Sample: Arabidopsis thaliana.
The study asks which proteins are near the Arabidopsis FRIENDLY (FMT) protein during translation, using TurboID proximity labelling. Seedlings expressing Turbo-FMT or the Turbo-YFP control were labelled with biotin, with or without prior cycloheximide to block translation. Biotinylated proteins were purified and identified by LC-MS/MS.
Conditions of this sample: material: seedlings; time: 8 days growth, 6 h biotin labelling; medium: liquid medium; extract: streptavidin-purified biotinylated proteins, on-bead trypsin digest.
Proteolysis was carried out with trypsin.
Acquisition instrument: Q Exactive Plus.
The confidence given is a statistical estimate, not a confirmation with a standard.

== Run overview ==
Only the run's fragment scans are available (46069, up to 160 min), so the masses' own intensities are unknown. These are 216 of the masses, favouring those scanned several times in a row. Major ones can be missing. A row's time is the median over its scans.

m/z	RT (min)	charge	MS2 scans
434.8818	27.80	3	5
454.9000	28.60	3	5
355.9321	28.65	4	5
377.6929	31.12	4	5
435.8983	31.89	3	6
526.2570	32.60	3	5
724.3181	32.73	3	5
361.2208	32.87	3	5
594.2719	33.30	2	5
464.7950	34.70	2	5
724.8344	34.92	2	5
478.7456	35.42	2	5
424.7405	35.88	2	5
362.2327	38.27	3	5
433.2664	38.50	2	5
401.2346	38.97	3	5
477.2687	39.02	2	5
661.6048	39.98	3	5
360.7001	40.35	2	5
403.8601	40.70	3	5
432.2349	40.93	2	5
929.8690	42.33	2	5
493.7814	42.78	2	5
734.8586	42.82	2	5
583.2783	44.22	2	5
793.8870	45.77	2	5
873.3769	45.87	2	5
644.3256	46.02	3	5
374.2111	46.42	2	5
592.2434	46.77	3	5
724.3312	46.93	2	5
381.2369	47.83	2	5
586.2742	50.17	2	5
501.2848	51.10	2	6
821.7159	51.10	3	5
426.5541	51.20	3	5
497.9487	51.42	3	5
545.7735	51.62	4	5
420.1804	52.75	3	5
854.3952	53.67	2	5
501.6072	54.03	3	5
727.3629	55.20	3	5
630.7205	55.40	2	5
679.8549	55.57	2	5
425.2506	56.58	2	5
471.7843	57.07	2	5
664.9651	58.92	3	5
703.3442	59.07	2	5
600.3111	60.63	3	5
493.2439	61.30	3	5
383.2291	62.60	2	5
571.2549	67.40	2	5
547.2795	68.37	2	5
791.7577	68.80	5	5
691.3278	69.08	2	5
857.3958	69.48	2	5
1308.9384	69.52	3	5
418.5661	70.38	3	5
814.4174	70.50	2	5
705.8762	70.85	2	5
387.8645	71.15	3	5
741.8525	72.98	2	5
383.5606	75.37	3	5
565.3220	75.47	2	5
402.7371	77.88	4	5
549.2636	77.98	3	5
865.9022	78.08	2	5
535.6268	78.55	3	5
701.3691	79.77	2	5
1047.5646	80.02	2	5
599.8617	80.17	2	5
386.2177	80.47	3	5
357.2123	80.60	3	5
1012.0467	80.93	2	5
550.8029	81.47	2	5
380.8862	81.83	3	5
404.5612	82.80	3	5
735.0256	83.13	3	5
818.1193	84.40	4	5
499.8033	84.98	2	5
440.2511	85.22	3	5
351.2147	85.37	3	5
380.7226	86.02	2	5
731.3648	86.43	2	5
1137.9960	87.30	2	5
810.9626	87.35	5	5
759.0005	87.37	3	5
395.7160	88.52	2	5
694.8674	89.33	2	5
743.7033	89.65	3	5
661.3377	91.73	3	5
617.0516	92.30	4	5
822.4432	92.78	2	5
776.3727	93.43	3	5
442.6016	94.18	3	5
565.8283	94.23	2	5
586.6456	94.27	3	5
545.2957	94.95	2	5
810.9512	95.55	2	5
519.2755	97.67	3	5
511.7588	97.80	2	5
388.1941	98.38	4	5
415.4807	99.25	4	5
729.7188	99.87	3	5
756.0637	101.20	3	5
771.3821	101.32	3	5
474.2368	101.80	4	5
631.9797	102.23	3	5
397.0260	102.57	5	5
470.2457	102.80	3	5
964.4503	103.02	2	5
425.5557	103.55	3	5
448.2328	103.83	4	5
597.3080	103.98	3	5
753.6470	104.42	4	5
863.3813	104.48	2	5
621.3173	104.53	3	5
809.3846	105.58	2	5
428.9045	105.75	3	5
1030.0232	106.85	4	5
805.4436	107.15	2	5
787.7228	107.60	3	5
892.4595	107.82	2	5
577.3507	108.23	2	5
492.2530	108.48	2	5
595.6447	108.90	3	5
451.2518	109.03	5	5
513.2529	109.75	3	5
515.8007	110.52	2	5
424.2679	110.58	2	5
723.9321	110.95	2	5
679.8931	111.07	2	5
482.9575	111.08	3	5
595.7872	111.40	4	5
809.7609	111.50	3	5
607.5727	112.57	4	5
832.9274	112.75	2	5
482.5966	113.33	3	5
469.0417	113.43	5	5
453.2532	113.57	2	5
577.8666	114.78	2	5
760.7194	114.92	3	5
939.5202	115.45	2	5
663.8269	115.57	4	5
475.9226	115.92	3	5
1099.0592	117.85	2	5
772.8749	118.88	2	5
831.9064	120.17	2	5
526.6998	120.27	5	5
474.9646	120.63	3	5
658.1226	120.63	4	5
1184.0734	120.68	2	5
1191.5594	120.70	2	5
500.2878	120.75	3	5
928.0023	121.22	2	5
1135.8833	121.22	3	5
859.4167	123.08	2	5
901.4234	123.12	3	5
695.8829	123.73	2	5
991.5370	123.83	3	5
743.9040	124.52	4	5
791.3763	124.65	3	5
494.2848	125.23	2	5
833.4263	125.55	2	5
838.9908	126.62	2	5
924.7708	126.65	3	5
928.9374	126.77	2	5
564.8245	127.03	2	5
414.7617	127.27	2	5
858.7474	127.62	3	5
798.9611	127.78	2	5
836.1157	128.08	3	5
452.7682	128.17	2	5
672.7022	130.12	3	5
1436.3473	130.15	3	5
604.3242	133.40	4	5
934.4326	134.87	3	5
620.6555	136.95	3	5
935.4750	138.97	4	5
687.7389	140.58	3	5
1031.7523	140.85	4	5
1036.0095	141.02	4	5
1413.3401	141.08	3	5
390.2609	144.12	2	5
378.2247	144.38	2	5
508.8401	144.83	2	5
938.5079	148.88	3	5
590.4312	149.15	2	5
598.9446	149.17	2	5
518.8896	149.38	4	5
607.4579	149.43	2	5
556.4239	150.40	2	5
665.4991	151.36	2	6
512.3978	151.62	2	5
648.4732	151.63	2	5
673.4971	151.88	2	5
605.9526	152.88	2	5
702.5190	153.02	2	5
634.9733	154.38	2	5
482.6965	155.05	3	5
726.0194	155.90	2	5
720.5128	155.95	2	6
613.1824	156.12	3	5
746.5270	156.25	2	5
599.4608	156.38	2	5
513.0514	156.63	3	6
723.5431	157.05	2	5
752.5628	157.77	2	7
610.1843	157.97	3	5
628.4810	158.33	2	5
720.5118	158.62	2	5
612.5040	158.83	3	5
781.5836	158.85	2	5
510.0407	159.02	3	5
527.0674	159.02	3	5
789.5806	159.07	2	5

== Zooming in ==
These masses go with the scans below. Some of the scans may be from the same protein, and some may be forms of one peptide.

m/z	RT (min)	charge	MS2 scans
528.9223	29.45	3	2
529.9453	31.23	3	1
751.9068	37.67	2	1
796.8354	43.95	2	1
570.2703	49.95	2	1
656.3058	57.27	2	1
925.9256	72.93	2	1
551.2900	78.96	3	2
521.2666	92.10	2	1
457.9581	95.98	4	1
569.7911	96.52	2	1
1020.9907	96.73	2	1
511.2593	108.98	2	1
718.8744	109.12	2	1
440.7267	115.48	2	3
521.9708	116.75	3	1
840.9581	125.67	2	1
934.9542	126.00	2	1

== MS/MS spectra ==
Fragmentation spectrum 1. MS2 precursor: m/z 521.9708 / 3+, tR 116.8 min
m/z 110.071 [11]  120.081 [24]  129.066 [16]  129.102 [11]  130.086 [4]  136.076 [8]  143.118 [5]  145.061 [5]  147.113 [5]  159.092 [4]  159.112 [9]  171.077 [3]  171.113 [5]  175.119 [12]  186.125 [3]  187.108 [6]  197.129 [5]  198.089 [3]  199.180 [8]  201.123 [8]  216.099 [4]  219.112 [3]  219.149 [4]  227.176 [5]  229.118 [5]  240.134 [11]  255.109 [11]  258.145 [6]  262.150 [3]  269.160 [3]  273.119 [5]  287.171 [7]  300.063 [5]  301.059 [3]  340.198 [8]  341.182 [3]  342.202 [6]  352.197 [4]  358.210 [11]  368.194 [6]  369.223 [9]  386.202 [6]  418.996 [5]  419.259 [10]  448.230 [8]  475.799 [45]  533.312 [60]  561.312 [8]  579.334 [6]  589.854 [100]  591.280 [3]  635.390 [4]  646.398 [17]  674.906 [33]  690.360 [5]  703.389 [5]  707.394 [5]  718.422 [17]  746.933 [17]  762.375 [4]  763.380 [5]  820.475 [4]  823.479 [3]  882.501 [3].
Proposed peptide: AGSGLLDLLQARPPR (secure, 99%)
Fragment ions: 589.85 -> y10++, 533.31 -> y9++, 475.80 -> y8++, 674.91 -> y12++, 646.40 -> y11++, 718.42 -> y13++, 746.93 -> y14++, 129.07 -> b2+, 175.12 -> y1+, 358.21 -> a5+, 255.11 -> b4-H2O+, 240.13 -> internal SGL-H2O, 419.26 -> y7++, 369.22 -> y3+, 199.18 -> internal LL-CO, 201.12 -> internal LD-CO, 258.15 -> internal SGL, 579.33 -> y5-NH3+, 368.19 -> b5-H2O+, 342.20 -> internal LLD, 386.20 -> b5+, 171.11 -> internal GL, 273.12 -> b4+, 707.39 -> y6-NH3+, 227.18 -> internal LL, 143.12 -> internal GL-CO, 229.12 -> internal LD, 145.06 -> internal GS, 352.20 -> y3-NH3+, 216.10 -> b3+, 820.48 -> y7-NH3+, 198.09 -> b3-H2O+

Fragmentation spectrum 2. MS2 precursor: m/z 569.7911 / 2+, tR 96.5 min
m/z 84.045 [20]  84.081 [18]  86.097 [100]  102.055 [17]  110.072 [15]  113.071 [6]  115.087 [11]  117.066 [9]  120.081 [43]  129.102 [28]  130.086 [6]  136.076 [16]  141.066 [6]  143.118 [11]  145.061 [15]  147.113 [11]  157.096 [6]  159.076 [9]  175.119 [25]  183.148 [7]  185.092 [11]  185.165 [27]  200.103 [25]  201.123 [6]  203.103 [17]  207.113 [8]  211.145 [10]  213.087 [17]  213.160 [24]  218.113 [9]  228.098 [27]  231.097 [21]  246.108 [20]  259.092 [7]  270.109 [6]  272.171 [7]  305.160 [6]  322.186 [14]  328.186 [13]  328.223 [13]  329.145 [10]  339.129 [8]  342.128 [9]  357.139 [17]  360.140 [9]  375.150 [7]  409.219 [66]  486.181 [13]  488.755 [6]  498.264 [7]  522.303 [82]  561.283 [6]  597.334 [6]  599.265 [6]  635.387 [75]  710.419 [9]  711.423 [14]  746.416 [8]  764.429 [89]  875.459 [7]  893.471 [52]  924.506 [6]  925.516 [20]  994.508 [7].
Proposed peptide: SGTEELLSFR (secure, 99%)
Fragment ions: 86.10 -> imm(L/I), 764.43 -> y6+, 522.30 -> y4+, 635.39 -> y5+, 409.22 -> y3+, 893.47 -> y7+, 120.08 -> imm(F), 228.10 -> b3-H2O+, 175.12 -> y1+, 231.10 -> internal TE, 246.11 -> b3+, 84.05 -> imm(E-H2O), 102.06 -> imm(E), 213.09 -> internal TE-H2O, 357.14 -> b4-H2O+, 203.10 -> internal TE-CO, 145.06 -> b2+, 322.19 -> y2+, 486.18 -> b5-H2O+, 360.14 -> internal TEE, 218.11 -> a3+, 159.08 -> internal GT, 117.07 -> a2+, 342.13 -> internal TEE-H2O, 746.42 -> y6-H2O+, 875.46 -> y7-H2O+, 259.09 -> internal EE, 375.15 -> b4+, 488.76 -> y8-H2O++, 305.16 -> y2-NH3+, 599.27 -> b6-H2O+, 201.12 -> internal LS, 141.07 -> internal GT-H2O

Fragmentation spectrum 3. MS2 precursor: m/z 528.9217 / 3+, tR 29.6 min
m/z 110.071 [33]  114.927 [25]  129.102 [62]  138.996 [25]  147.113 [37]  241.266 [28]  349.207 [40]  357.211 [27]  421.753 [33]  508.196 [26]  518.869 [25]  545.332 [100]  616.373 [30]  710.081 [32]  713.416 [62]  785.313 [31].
Proposed peptide: KHDDSSDSPAPVTTK (probable, 90%)
Fragment ions: 545.33 -> y5+, 129.10 -> y1-H2O+, 713.42 -> y7+, 349.21 -> y3+, 147.11 -> y1+, 110.07 -> imm(H), 785.31 -> b7+, 616.37 -> y6+, 357.21 -> y7++

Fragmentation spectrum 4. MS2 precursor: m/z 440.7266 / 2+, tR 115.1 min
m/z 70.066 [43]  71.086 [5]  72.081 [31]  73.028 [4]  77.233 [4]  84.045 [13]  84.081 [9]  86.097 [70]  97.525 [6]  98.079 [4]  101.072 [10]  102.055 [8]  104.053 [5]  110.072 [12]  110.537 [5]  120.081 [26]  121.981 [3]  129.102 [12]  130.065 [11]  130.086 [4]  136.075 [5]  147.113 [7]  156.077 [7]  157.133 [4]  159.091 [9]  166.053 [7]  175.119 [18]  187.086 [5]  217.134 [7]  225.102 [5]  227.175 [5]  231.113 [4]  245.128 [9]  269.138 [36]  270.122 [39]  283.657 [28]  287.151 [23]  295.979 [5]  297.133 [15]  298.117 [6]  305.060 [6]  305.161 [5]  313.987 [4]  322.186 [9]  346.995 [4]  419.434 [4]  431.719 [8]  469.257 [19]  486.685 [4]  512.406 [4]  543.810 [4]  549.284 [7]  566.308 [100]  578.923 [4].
Proposed peptide: unidentified

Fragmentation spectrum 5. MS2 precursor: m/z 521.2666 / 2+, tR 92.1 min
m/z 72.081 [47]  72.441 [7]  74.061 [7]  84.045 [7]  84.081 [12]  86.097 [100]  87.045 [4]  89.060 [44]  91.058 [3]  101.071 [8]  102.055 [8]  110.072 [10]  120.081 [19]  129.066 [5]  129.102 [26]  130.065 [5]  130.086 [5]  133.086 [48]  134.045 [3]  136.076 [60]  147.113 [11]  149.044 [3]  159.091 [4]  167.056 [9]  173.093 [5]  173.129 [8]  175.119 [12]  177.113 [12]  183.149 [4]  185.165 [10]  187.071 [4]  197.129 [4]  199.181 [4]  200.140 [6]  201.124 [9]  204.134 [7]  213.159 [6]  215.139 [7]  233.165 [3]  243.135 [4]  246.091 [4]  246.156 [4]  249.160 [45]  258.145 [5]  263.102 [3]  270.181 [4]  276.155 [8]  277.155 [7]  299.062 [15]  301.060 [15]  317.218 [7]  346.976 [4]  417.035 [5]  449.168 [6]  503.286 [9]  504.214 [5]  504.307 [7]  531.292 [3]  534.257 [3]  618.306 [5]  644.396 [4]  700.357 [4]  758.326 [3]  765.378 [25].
Proposed peptide: YIFDGEIGK (secure, 99%)
Fragment ions: 86.10 -> imm(L/I), 136.08 -> imm(Y), 249.16 -> a2+, 129.10 -> y1-H2O+, 765.38 -> y7+, 120.08 -> imm(F), 84.08 -> imm(K-NH3), 147.11 -> y1+, 503.29 -> y5+, 102.06 -> imm(E), 204.13 -> y2+, 84.05 -> imm(E-H2O), 277.16 -> b2+, 317.22 -> y3+, 449.17 -> internal FDGE, 130.09 -> y1-NH3+, 618.31 -> y6+, 187.07 -> internal GE, 243.14 -> y5-H2O++, 263.10 -> internal FD

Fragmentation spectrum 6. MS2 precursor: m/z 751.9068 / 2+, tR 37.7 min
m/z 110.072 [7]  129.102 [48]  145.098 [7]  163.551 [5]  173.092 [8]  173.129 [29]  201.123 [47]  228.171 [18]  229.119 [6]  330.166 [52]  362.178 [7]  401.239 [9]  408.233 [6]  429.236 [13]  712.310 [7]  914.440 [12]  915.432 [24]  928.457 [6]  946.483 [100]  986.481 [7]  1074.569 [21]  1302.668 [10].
Proposed peptide: TVEVKPASEQSTVK (probable, 90%)
Fragment ions: 946.48 -> y9+, 330.17 -> b3+, 129.10 -> y1-H2O+, 201.12 -> b2+, 173.13 -> a2+, 1074.57 -> y10+, 228.17 -> y2-H2O+, 429.24 -> b4+, 1302.67 -> y12+, 401.24 -> a4+, 229.12 -> internal VE, 928.46 -> y9-H2O+

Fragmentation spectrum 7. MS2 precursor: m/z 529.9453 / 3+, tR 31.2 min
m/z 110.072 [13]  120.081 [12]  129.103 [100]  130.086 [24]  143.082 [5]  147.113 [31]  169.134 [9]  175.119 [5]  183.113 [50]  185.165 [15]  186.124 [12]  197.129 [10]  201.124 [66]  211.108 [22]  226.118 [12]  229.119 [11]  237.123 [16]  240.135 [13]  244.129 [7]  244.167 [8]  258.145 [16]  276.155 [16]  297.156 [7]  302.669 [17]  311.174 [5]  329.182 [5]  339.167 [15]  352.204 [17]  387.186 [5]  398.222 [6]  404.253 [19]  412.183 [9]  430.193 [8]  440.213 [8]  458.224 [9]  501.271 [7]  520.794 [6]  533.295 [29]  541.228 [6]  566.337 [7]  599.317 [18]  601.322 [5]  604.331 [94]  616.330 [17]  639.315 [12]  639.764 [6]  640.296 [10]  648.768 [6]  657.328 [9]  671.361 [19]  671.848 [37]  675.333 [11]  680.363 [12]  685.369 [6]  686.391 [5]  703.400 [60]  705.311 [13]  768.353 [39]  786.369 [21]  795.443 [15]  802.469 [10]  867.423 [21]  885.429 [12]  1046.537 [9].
Proposed peptide: EVQGKDEVVAEKEK (secure, 99%)
Fragment ions: 129.10 -> y1-H2O+, 604.33 -> y5+, 201.12 -> a2+, 703.40 -> y6+, 768.35 -> b7-H2O+, 671.85 -> y12-NH3++, 147.11 -> y1+, 533.30 -> y4+, 130.09 -> y1-NH3+, 211.11 -> b2-H2O+, 786.37 -> b7+, 867.42 -> b8-H2O+, 404.25 -> y3+, 671.36 -> y12-H2O++, 352.20 -> y6++, 616.33 -> y11++, 302.67 -> y5++, 258.15 -> y2-H2O+, 276.16 -> y2+, 339.17 -> b3-H2O+, 186.12 -> internal GK, 639.32 -> b6-H2O+, 885.43 -> b8+, 680.36 -> y12++, 229.12 -> b2+, 640.30 -> b6-NH3+, 802.47 -> y7+, 458.22 -> internal AEKE, 657.33 -> b6+, 1046.54 -> y9+, 430.19 -> internal GKDE, 244.13 -> internal KD, 329.18 -> a3+, 387.19 -> internal EKE

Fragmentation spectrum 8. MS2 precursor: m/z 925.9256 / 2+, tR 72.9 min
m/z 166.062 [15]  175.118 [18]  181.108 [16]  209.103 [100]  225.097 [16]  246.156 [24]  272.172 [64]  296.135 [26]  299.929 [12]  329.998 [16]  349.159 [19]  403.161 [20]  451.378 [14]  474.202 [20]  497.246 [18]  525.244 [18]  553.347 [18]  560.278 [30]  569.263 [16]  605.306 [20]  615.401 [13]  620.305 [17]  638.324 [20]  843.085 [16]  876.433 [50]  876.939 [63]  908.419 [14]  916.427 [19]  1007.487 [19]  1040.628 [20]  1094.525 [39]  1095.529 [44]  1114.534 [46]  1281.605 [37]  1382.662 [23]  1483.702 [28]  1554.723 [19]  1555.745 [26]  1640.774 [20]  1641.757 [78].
Proposed peptide: none found

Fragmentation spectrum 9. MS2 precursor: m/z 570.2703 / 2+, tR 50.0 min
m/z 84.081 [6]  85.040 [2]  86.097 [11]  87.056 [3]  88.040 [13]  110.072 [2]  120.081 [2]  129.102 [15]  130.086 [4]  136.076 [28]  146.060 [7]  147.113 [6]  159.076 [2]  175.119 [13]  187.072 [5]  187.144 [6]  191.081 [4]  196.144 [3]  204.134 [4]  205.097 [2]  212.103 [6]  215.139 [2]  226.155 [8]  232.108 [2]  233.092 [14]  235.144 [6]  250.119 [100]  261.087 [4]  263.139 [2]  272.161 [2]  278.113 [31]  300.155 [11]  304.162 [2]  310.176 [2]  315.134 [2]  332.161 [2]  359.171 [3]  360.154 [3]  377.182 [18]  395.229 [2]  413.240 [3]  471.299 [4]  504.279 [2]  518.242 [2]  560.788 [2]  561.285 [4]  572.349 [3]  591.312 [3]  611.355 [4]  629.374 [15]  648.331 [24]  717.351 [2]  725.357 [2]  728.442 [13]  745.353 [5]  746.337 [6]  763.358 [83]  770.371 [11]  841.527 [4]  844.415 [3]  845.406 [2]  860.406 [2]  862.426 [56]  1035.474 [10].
Proposed peptide: NYVN[Deamidated]GSTVER (secure, 99%)
Fragment ions: 250.12 -> a2+, 763.36 -> y7+, 862.43 -> y8+, 278.11 -> b2+, 136.08 -> imm(Y), 648.33 -> y6+, 377.18 -> b3+, 175.12 -> y1+, 746.34 -> y7-NH3+, 235.14 -> internal YV-CO, 745.35 -> y7-H2O+, 261.09 -> b2-NH3+, 591.31 -> y5+, 360.15 -> b3-NH3+, 844.42 -> y8-H2O+, 359.17 -> b3-H2O+, 87.06 -> a1+, 504.28 -> y4+, 845.41 -> y8-NH3+, 304.16 -> y2+, 263.14 -> internal YV

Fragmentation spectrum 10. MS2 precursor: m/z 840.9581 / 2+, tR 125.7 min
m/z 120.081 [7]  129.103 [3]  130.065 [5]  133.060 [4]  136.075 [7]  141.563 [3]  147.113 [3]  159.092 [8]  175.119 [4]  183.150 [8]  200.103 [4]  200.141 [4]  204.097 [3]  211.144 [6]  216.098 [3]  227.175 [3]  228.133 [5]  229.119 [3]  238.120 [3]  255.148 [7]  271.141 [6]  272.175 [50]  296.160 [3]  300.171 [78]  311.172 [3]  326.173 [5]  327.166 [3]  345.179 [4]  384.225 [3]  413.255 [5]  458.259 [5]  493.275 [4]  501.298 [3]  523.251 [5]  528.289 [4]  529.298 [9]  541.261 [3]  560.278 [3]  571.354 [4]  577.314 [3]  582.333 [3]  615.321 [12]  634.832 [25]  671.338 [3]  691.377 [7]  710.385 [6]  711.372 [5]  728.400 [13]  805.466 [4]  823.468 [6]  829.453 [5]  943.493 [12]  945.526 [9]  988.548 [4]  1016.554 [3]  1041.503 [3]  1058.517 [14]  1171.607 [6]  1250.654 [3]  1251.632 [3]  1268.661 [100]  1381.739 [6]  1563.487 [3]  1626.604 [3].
Proposed peptide: WLIPLDNTISQQPR (secure, 99%)
Fragment ions: 1268.66 -> y11+, 300.17 -> b2+, 272.18 -> y2+, 634.83 -> y11++, 1058.52 -> y9+, 728.40 -> y6+, 615.32 -> y5+, 943.49 -> y8+, 159.09 -> imm(W), 183.15 -> internal IP-CO, 255.15 -> y2-NH3+, 691.38 -> y12++, 1381.74 -> y12+, 211.14 -> internal IP, 1171.61 -> y10+, 413.26 -> b3+, 829.45 -> y7+, 711.37 -> y6-NH3+, 326.17 -> internal PLD, 175.12 -> y1+, 528.29 -> y4+, 229.12 -> internal LD, 541.26 -> internal PLDNT, 1041.50 -> y9-NH3+, 1251.63 -> y11-NH3+, 1250.65 -> y11-H2O+, 216.10 -> internal NT, 227.18 -> internal LI

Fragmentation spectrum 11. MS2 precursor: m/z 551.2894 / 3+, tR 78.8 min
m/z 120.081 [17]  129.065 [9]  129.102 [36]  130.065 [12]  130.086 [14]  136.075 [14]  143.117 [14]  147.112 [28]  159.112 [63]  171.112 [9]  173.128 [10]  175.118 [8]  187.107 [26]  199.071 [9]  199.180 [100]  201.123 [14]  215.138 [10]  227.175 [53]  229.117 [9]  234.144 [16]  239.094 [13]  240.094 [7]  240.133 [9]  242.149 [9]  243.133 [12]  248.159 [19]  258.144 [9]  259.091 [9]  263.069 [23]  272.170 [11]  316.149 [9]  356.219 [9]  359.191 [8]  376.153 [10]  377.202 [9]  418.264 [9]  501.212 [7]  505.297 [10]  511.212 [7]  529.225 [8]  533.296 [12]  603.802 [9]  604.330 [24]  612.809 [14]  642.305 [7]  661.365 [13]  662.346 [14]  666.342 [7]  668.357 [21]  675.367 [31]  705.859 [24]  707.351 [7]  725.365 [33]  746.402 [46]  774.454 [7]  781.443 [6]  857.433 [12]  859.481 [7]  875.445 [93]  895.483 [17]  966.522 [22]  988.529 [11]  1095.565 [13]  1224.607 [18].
Proposed peptide: AGISVEEANIYKETK (secure, 99%)
Fragment ions: 129.10 -> y1-H2O+, 147.11 -> y1+, 705.86 -> y12++, 966.52 -> y8+, 668.36 -> y5+, 248.16 -> y2+, 1224.61 -> y10+, 895.48 -> y7+, 130.09 -> y1-NH3+, 662.35 -> y11++, 136.08 -> imm(Y), 612.81 -> y10++, 1095.57 -> y9+, 505.30 -> y4+, 377.20 -> y3+, 316.15 -> internal SVE, 240.13 -> internal GIS-H2O, 603.80 -> y10-H2O++, 258.14 -> internal GIS, 129.07 -> b2+, 242.15 -> b3+, 359.19 -> y3-H2O+, 781.44 -> y6+
Likely also present: LLEAAADAISK/2 at m/z 551.31, with 227.18 -> b2+, 234.14 -> y2+, 356.22 -> b3+, 418.26 -> y4+, 604.33 -> y6+, 675.37 -> y7+, 746.40 -> y8+, 875.45 -> y9+, 988.53 -> y10+

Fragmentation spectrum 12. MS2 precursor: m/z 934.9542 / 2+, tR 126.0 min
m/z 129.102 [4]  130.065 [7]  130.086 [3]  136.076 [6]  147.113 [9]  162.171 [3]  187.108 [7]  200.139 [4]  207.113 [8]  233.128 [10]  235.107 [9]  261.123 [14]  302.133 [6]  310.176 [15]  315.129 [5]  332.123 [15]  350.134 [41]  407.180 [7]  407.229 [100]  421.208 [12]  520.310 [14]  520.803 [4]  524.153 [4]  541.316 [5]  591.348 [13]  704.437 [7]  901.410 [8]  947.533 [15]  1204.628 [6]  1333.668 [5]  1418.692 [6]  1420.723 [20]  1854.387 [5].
Proposed peptide: FSDVSEEQGWIAIPYK (secure, 99%)
Fragment ions: 407.23 -> y3+, 350.13 -> b3+, 1420.72 -> y12+, 310.18 -> y2+, 947.53 -> y8+, 332.12 -> b3-H2O+, 520.31 -> y4+, 261.12 -> internal PY, 591.35 -> y5+, 233.13 -> internal PY-CO, 147.11 -> y1+, 235.11 -> b2+, 207.11 -> a2+, 704.44 -> y6+, 187.11 -> internal VS, 1204.63 -> y10+, 136.08 -> imm(Y), 302.13 -> internal SDV, 1333.67 -> y11+, 315.13 -> internal EQG, 129.10 -> y1-H2O+, 130.09 -> y1-NH3+

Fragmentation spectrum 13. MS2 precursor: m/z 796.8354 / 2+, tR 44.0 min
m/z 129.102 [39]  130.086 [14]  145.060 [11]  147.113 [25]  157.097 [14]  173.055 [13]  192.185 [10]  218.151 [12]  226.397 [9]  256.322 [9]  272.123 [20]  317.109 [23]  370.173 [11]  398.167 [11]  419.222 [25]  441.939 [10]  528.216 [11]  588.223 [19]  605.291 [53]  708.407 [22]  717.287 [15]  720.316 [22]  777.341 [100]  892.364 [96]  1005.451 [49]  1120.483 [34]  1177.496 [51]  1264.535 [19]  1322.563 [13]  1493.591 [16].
Proposed peptide: VGDGSGDLDGN[Deamidated]GESNAK (secure, 99%)
Fragment ions: 777.34 -> y8+, 892.36 -> y9+, 605.29 -> y6+, 1177.50 -> y12+, 1005.45 -> y10+, 129.10 -> a2+, 1120.48 -> y11+, 147.11 -> y1+, 419.22 -> y4+, 317.11 -> internal GDGS, 720.32 -> y7+, 272.12 -> b3+, 1264.54 -> y13+, 588.22 -> b7+, 1493.59 -> y16+, 130.09 -> y1-NH3+, 157.10 -> b2+, 173.06 -> internal GD, 218.15 -> y2+, 145.06 -> internal GS, 398.17 -> b5-H2O+

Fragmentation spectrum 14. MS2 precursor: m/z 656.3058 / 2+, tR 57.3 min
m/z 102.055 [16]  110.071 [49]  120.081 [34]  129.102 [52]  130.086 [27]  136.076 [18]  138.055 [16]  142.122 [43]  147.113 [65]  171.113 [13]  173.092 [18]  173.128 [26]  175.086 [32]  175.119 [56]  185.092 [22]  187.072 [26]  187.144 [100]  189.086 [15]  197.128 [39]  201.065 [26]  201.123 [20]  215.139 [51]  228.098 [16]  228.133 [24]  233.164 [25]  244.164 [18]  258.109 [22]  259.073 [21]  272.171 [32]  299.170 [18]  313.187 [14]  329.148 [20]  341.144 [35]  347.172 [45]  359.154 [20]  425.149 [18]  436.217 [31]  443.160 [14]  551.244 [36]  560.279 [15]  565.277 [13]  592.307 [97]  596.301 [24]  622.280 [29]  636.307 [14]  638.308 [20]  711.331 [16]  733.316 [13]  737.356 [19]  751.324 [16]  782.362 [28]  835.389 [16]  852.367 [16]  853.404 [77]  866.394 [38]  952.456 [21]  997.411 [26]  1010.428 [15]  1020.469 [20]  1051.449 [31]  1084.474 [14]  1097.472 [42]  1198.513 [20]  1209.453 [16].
Proposed peptide: INAM[Oxidation]ETGQFER (probable, 90%)
Fragment ions: 175.12 -> y1+, 866.39 -> y7+, 120.08 -> imm(F), 228.13 -> b2+, 1020.47 -> y9-CH4SO+, 1198.51 -> y10+, 737.36 -> y6+, 299.17 -> b3+, 102.06 -> imm(E), 1084.47 -> y9+, 636.31 -> y5+, 733.32 -> b7+

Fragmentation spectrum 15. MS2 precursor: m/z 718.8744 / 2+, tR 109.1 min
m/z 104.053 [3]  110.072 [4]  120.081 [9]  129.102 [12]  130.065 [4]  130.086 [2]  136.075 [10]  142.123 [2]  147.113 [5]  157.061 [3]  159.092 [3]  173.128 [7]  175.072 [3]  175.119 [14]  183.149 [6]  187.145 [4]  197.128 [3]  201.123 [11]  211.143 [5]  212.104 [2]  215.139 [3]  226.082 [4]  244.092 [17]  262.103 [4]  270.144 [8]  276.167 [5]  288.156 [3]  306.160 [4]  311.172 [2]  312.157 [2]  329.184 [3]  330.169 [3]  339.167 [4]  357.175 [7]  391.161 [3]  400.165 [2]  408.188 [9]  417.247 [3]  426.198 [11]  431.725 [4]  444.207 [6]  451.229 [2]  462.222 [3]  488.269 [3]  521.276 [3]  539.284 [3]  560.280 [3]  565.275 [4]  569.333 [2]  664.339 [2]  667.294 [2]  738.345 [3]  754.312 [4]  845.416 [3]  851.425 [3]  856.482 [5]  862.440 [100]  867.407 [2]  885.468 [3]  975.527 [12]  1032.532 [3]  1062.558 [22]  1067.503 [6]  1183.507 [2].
Proposed peptide: SSSLSLPTVNFER (secure, 99%)
Fragment ions: 862.44 -> y7+, 1062.56 -> y9+, 244.09 -> b3-H2O+, 175.12 -> y1+, 975.53 -> y8+, 201.12 -> internal SL, 120.08 -> imm(F), 270.14 -> internal SSL-H2O, 357.18 -> b4-H2O+, 173.13 -> internal SL-CO, 444.21 -> b5-H2O+, 183.15 -> internal LP-CO, 211.14 -> internal LP, 565.28 -> y4+, 262.10 -> b3+, 431.73 -> y7++, 288.16 -> internal SSL, 845.42 -> y7-NH3+, 157.06 -> b2-H2O+, 462.22 -> b5+, 391.16 -> internal NFE, 488.27 -> y8++, 175.07 -> b2+, 451.23 -> y3+, 664.34 -> y5+

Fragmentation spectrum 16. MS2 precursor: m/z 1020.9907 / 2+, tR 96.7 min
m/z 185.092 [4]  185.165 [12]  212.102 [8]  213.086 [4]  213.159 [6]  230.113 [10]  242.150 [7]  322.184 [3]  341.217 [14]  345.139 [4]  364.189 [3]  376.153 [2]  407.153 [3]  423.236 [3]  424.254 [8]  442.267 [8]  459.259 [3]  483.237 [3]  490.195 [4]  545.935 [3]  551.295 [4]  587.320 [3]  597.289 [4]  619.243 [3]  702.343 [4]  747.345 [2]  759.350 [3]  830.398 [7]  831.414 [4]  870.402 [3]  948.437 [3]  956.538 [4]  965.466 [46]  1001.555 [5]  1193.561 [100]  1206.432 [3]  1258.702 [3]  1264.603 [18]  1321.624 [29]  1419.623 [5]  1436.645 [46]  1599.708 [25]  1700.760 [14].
Proposed peptide: no peptide assigned

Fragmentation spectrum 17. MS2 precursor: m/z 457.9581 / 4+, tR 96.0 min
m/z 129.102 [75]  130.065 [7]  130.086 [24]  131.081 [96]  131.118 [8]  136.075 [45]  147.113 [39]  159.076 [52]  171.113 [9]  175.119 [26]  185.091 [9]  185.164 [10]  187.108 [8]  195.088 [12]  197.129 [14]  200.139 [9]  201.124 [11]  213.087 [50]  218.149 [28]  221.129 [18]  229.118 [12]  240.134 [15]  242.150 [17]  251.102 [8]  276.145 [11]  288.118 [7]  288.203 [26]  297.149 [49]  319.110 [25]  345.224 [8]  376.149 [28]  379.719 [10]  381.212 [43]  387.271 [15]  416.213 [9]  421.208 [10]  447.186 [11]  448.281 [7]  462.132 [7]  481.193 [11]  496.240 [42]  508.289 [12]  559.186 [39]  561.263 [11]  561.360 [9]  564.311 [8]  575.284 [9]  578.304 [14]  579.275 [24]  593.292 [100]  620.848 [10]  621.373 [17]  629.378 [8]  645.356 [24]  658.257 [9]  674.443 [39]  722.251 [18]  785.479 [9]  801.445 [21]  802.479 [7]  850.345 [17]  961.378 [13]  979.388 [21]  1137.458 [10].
Proposed peptide: no confident match

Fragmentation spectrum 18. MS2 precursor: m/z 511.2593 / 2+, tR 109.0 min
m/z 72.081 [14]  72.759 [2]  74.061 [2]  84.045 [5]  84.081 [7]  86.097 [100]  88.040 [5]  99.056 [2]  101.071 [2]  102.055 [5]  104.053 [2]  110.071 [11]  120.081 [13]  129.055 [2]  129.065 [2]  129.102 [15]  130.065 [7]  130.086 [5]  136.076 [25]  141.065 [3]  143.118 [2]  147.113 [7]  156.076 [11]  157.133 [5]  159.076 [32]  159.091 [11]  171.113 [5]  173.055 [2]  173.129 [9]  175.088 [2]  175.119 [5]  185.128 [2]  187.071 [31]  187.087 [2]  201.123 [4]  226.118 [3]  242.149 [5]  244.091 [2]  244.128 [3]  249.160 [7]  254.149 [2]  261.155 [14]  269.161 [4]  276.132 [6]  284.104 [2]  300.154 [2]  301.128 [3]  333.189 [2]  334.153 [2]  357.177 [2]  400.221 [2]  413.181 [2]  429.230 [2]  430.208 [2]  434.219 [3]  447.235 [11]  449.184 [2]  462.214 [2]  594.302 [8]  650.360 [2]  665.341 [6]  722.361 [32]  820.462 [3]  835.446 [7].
Proposed peptide: DALGAFWNK (secure, 99%)
Fragment ions: 86.10 -> imm(L/I), 159.08 -> a2+, 722.36 -> y6+, 187.07 -> b2+, 129.10 -> y1-H2O+, 261.16 -> y2+, 120.08 -> imm(F), 159.09 -> imm(W), 447.24 -> y3+, 594.30 -> y4+, 835.45 -> y7+, 147.11 -> y1+, 84.08 -> imm(K-NH3), 665.34 -> y5+, 276.13 -> internal GAF, 88.04 -> a1+, 171.11 -> internal LG, 157.13 -> internal AL-CO, 130.09 -> y1-NH3+, 242.15 -> internal ALG, 244.13 -> y2-NH3+, 301.13 -> internal WN, 300.15 -> b3+, 462.21 -> internal GAFW, 143.12 -> internal LG-CO, 101.07 -> internal GA-CO, 430.21 -> y3-NH3+, 185.13 -> internal AL, 357.18 -> b4+, 334.15 -> internal FW, 129.07 -> internal GA

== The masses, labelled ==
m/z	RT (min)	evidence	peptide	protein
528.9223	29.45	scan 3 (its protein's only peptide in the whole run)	KHDDSSDSPAPVTTK	CBF5 (rests on one peptide)
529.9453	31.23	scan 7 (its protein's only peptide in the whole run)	EVQGKDEVVAEKEK	hypothetical protein (A0A7G2F590) (rests on one peptide)
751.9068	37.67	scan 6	TVEVKPASEQSTVK	C2H2-type domain-containing protein (A0A384LH20)
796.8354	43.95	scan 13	VGDGSGDLDGN[Deamidated]GESNAK	Uncharacterized protein (A0A5S9XD64)
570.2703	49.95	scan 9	NYVN[Deamidated]GSTVER	Elongation factor P (EF-P) family protein (A0A654F590)
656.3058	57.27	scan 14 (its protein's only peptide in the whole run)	INAM[Oxidation]ETGQFER	ABCI8 (rests on one peptide)
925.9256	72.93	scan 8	not assigned	-
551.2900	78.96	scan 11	AGISVEEANIYKETK	Elongation factor P (EF-P) family protein (A0A654F590)
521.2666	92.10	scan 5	YIFDGEIGK	C2H2-type domain-containing protein (A0A384LH20)
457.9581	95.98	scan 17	not assigned	-
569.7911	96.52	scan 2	SGTEELLSFR	Uncharacterized protein (A0A5S9XD64)
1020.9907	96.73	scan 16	not assigned	-
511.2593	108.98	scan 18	DALGAFWNK	C2H2-type domain-containing protein (A0A384LH20)
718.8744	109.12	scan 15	SSSLSLPTVNFER	Uncharacterized protein (A0A5S9XD64)
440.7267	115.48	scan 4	not assigned	-
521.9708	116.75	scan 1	AGSGLLDLLQARPPR	C2H2-type domain-containing protein (A0A384LH20)
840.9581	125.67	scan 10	WLIPLDNTISQQPR	Uncharacterized protein (A0A5S9XD64)
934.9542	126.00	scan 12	FSDVSEEQGWIAIPYK	Uncharacterized protein (A0A5S9XD64)

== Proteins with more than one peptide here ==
- Scans 1, 5, 6 and 18: 4 peptides of C2H2-type domain-containing protein (At4g25610, A0A384LH20). These scans cover residues 98-106, 154-168, 199-207 and 460-473 of its 586 residues.
- Scans 2, 10, 12, 13 and 15: 5 peptides of Uncharacterized protein (C24_LOCUS13025, A0A5S9XD64). These scans cover residues 60-76, 85-100, 350-363, 445-454 and 591-603 of its 838 residues.
- Scans 9 and 11: 2 peptides of Elongation factor P (EF-P) family protein (At3g08740, A0A654F590). These scans cover residues 94-103 and 107-121 of its 236 residues.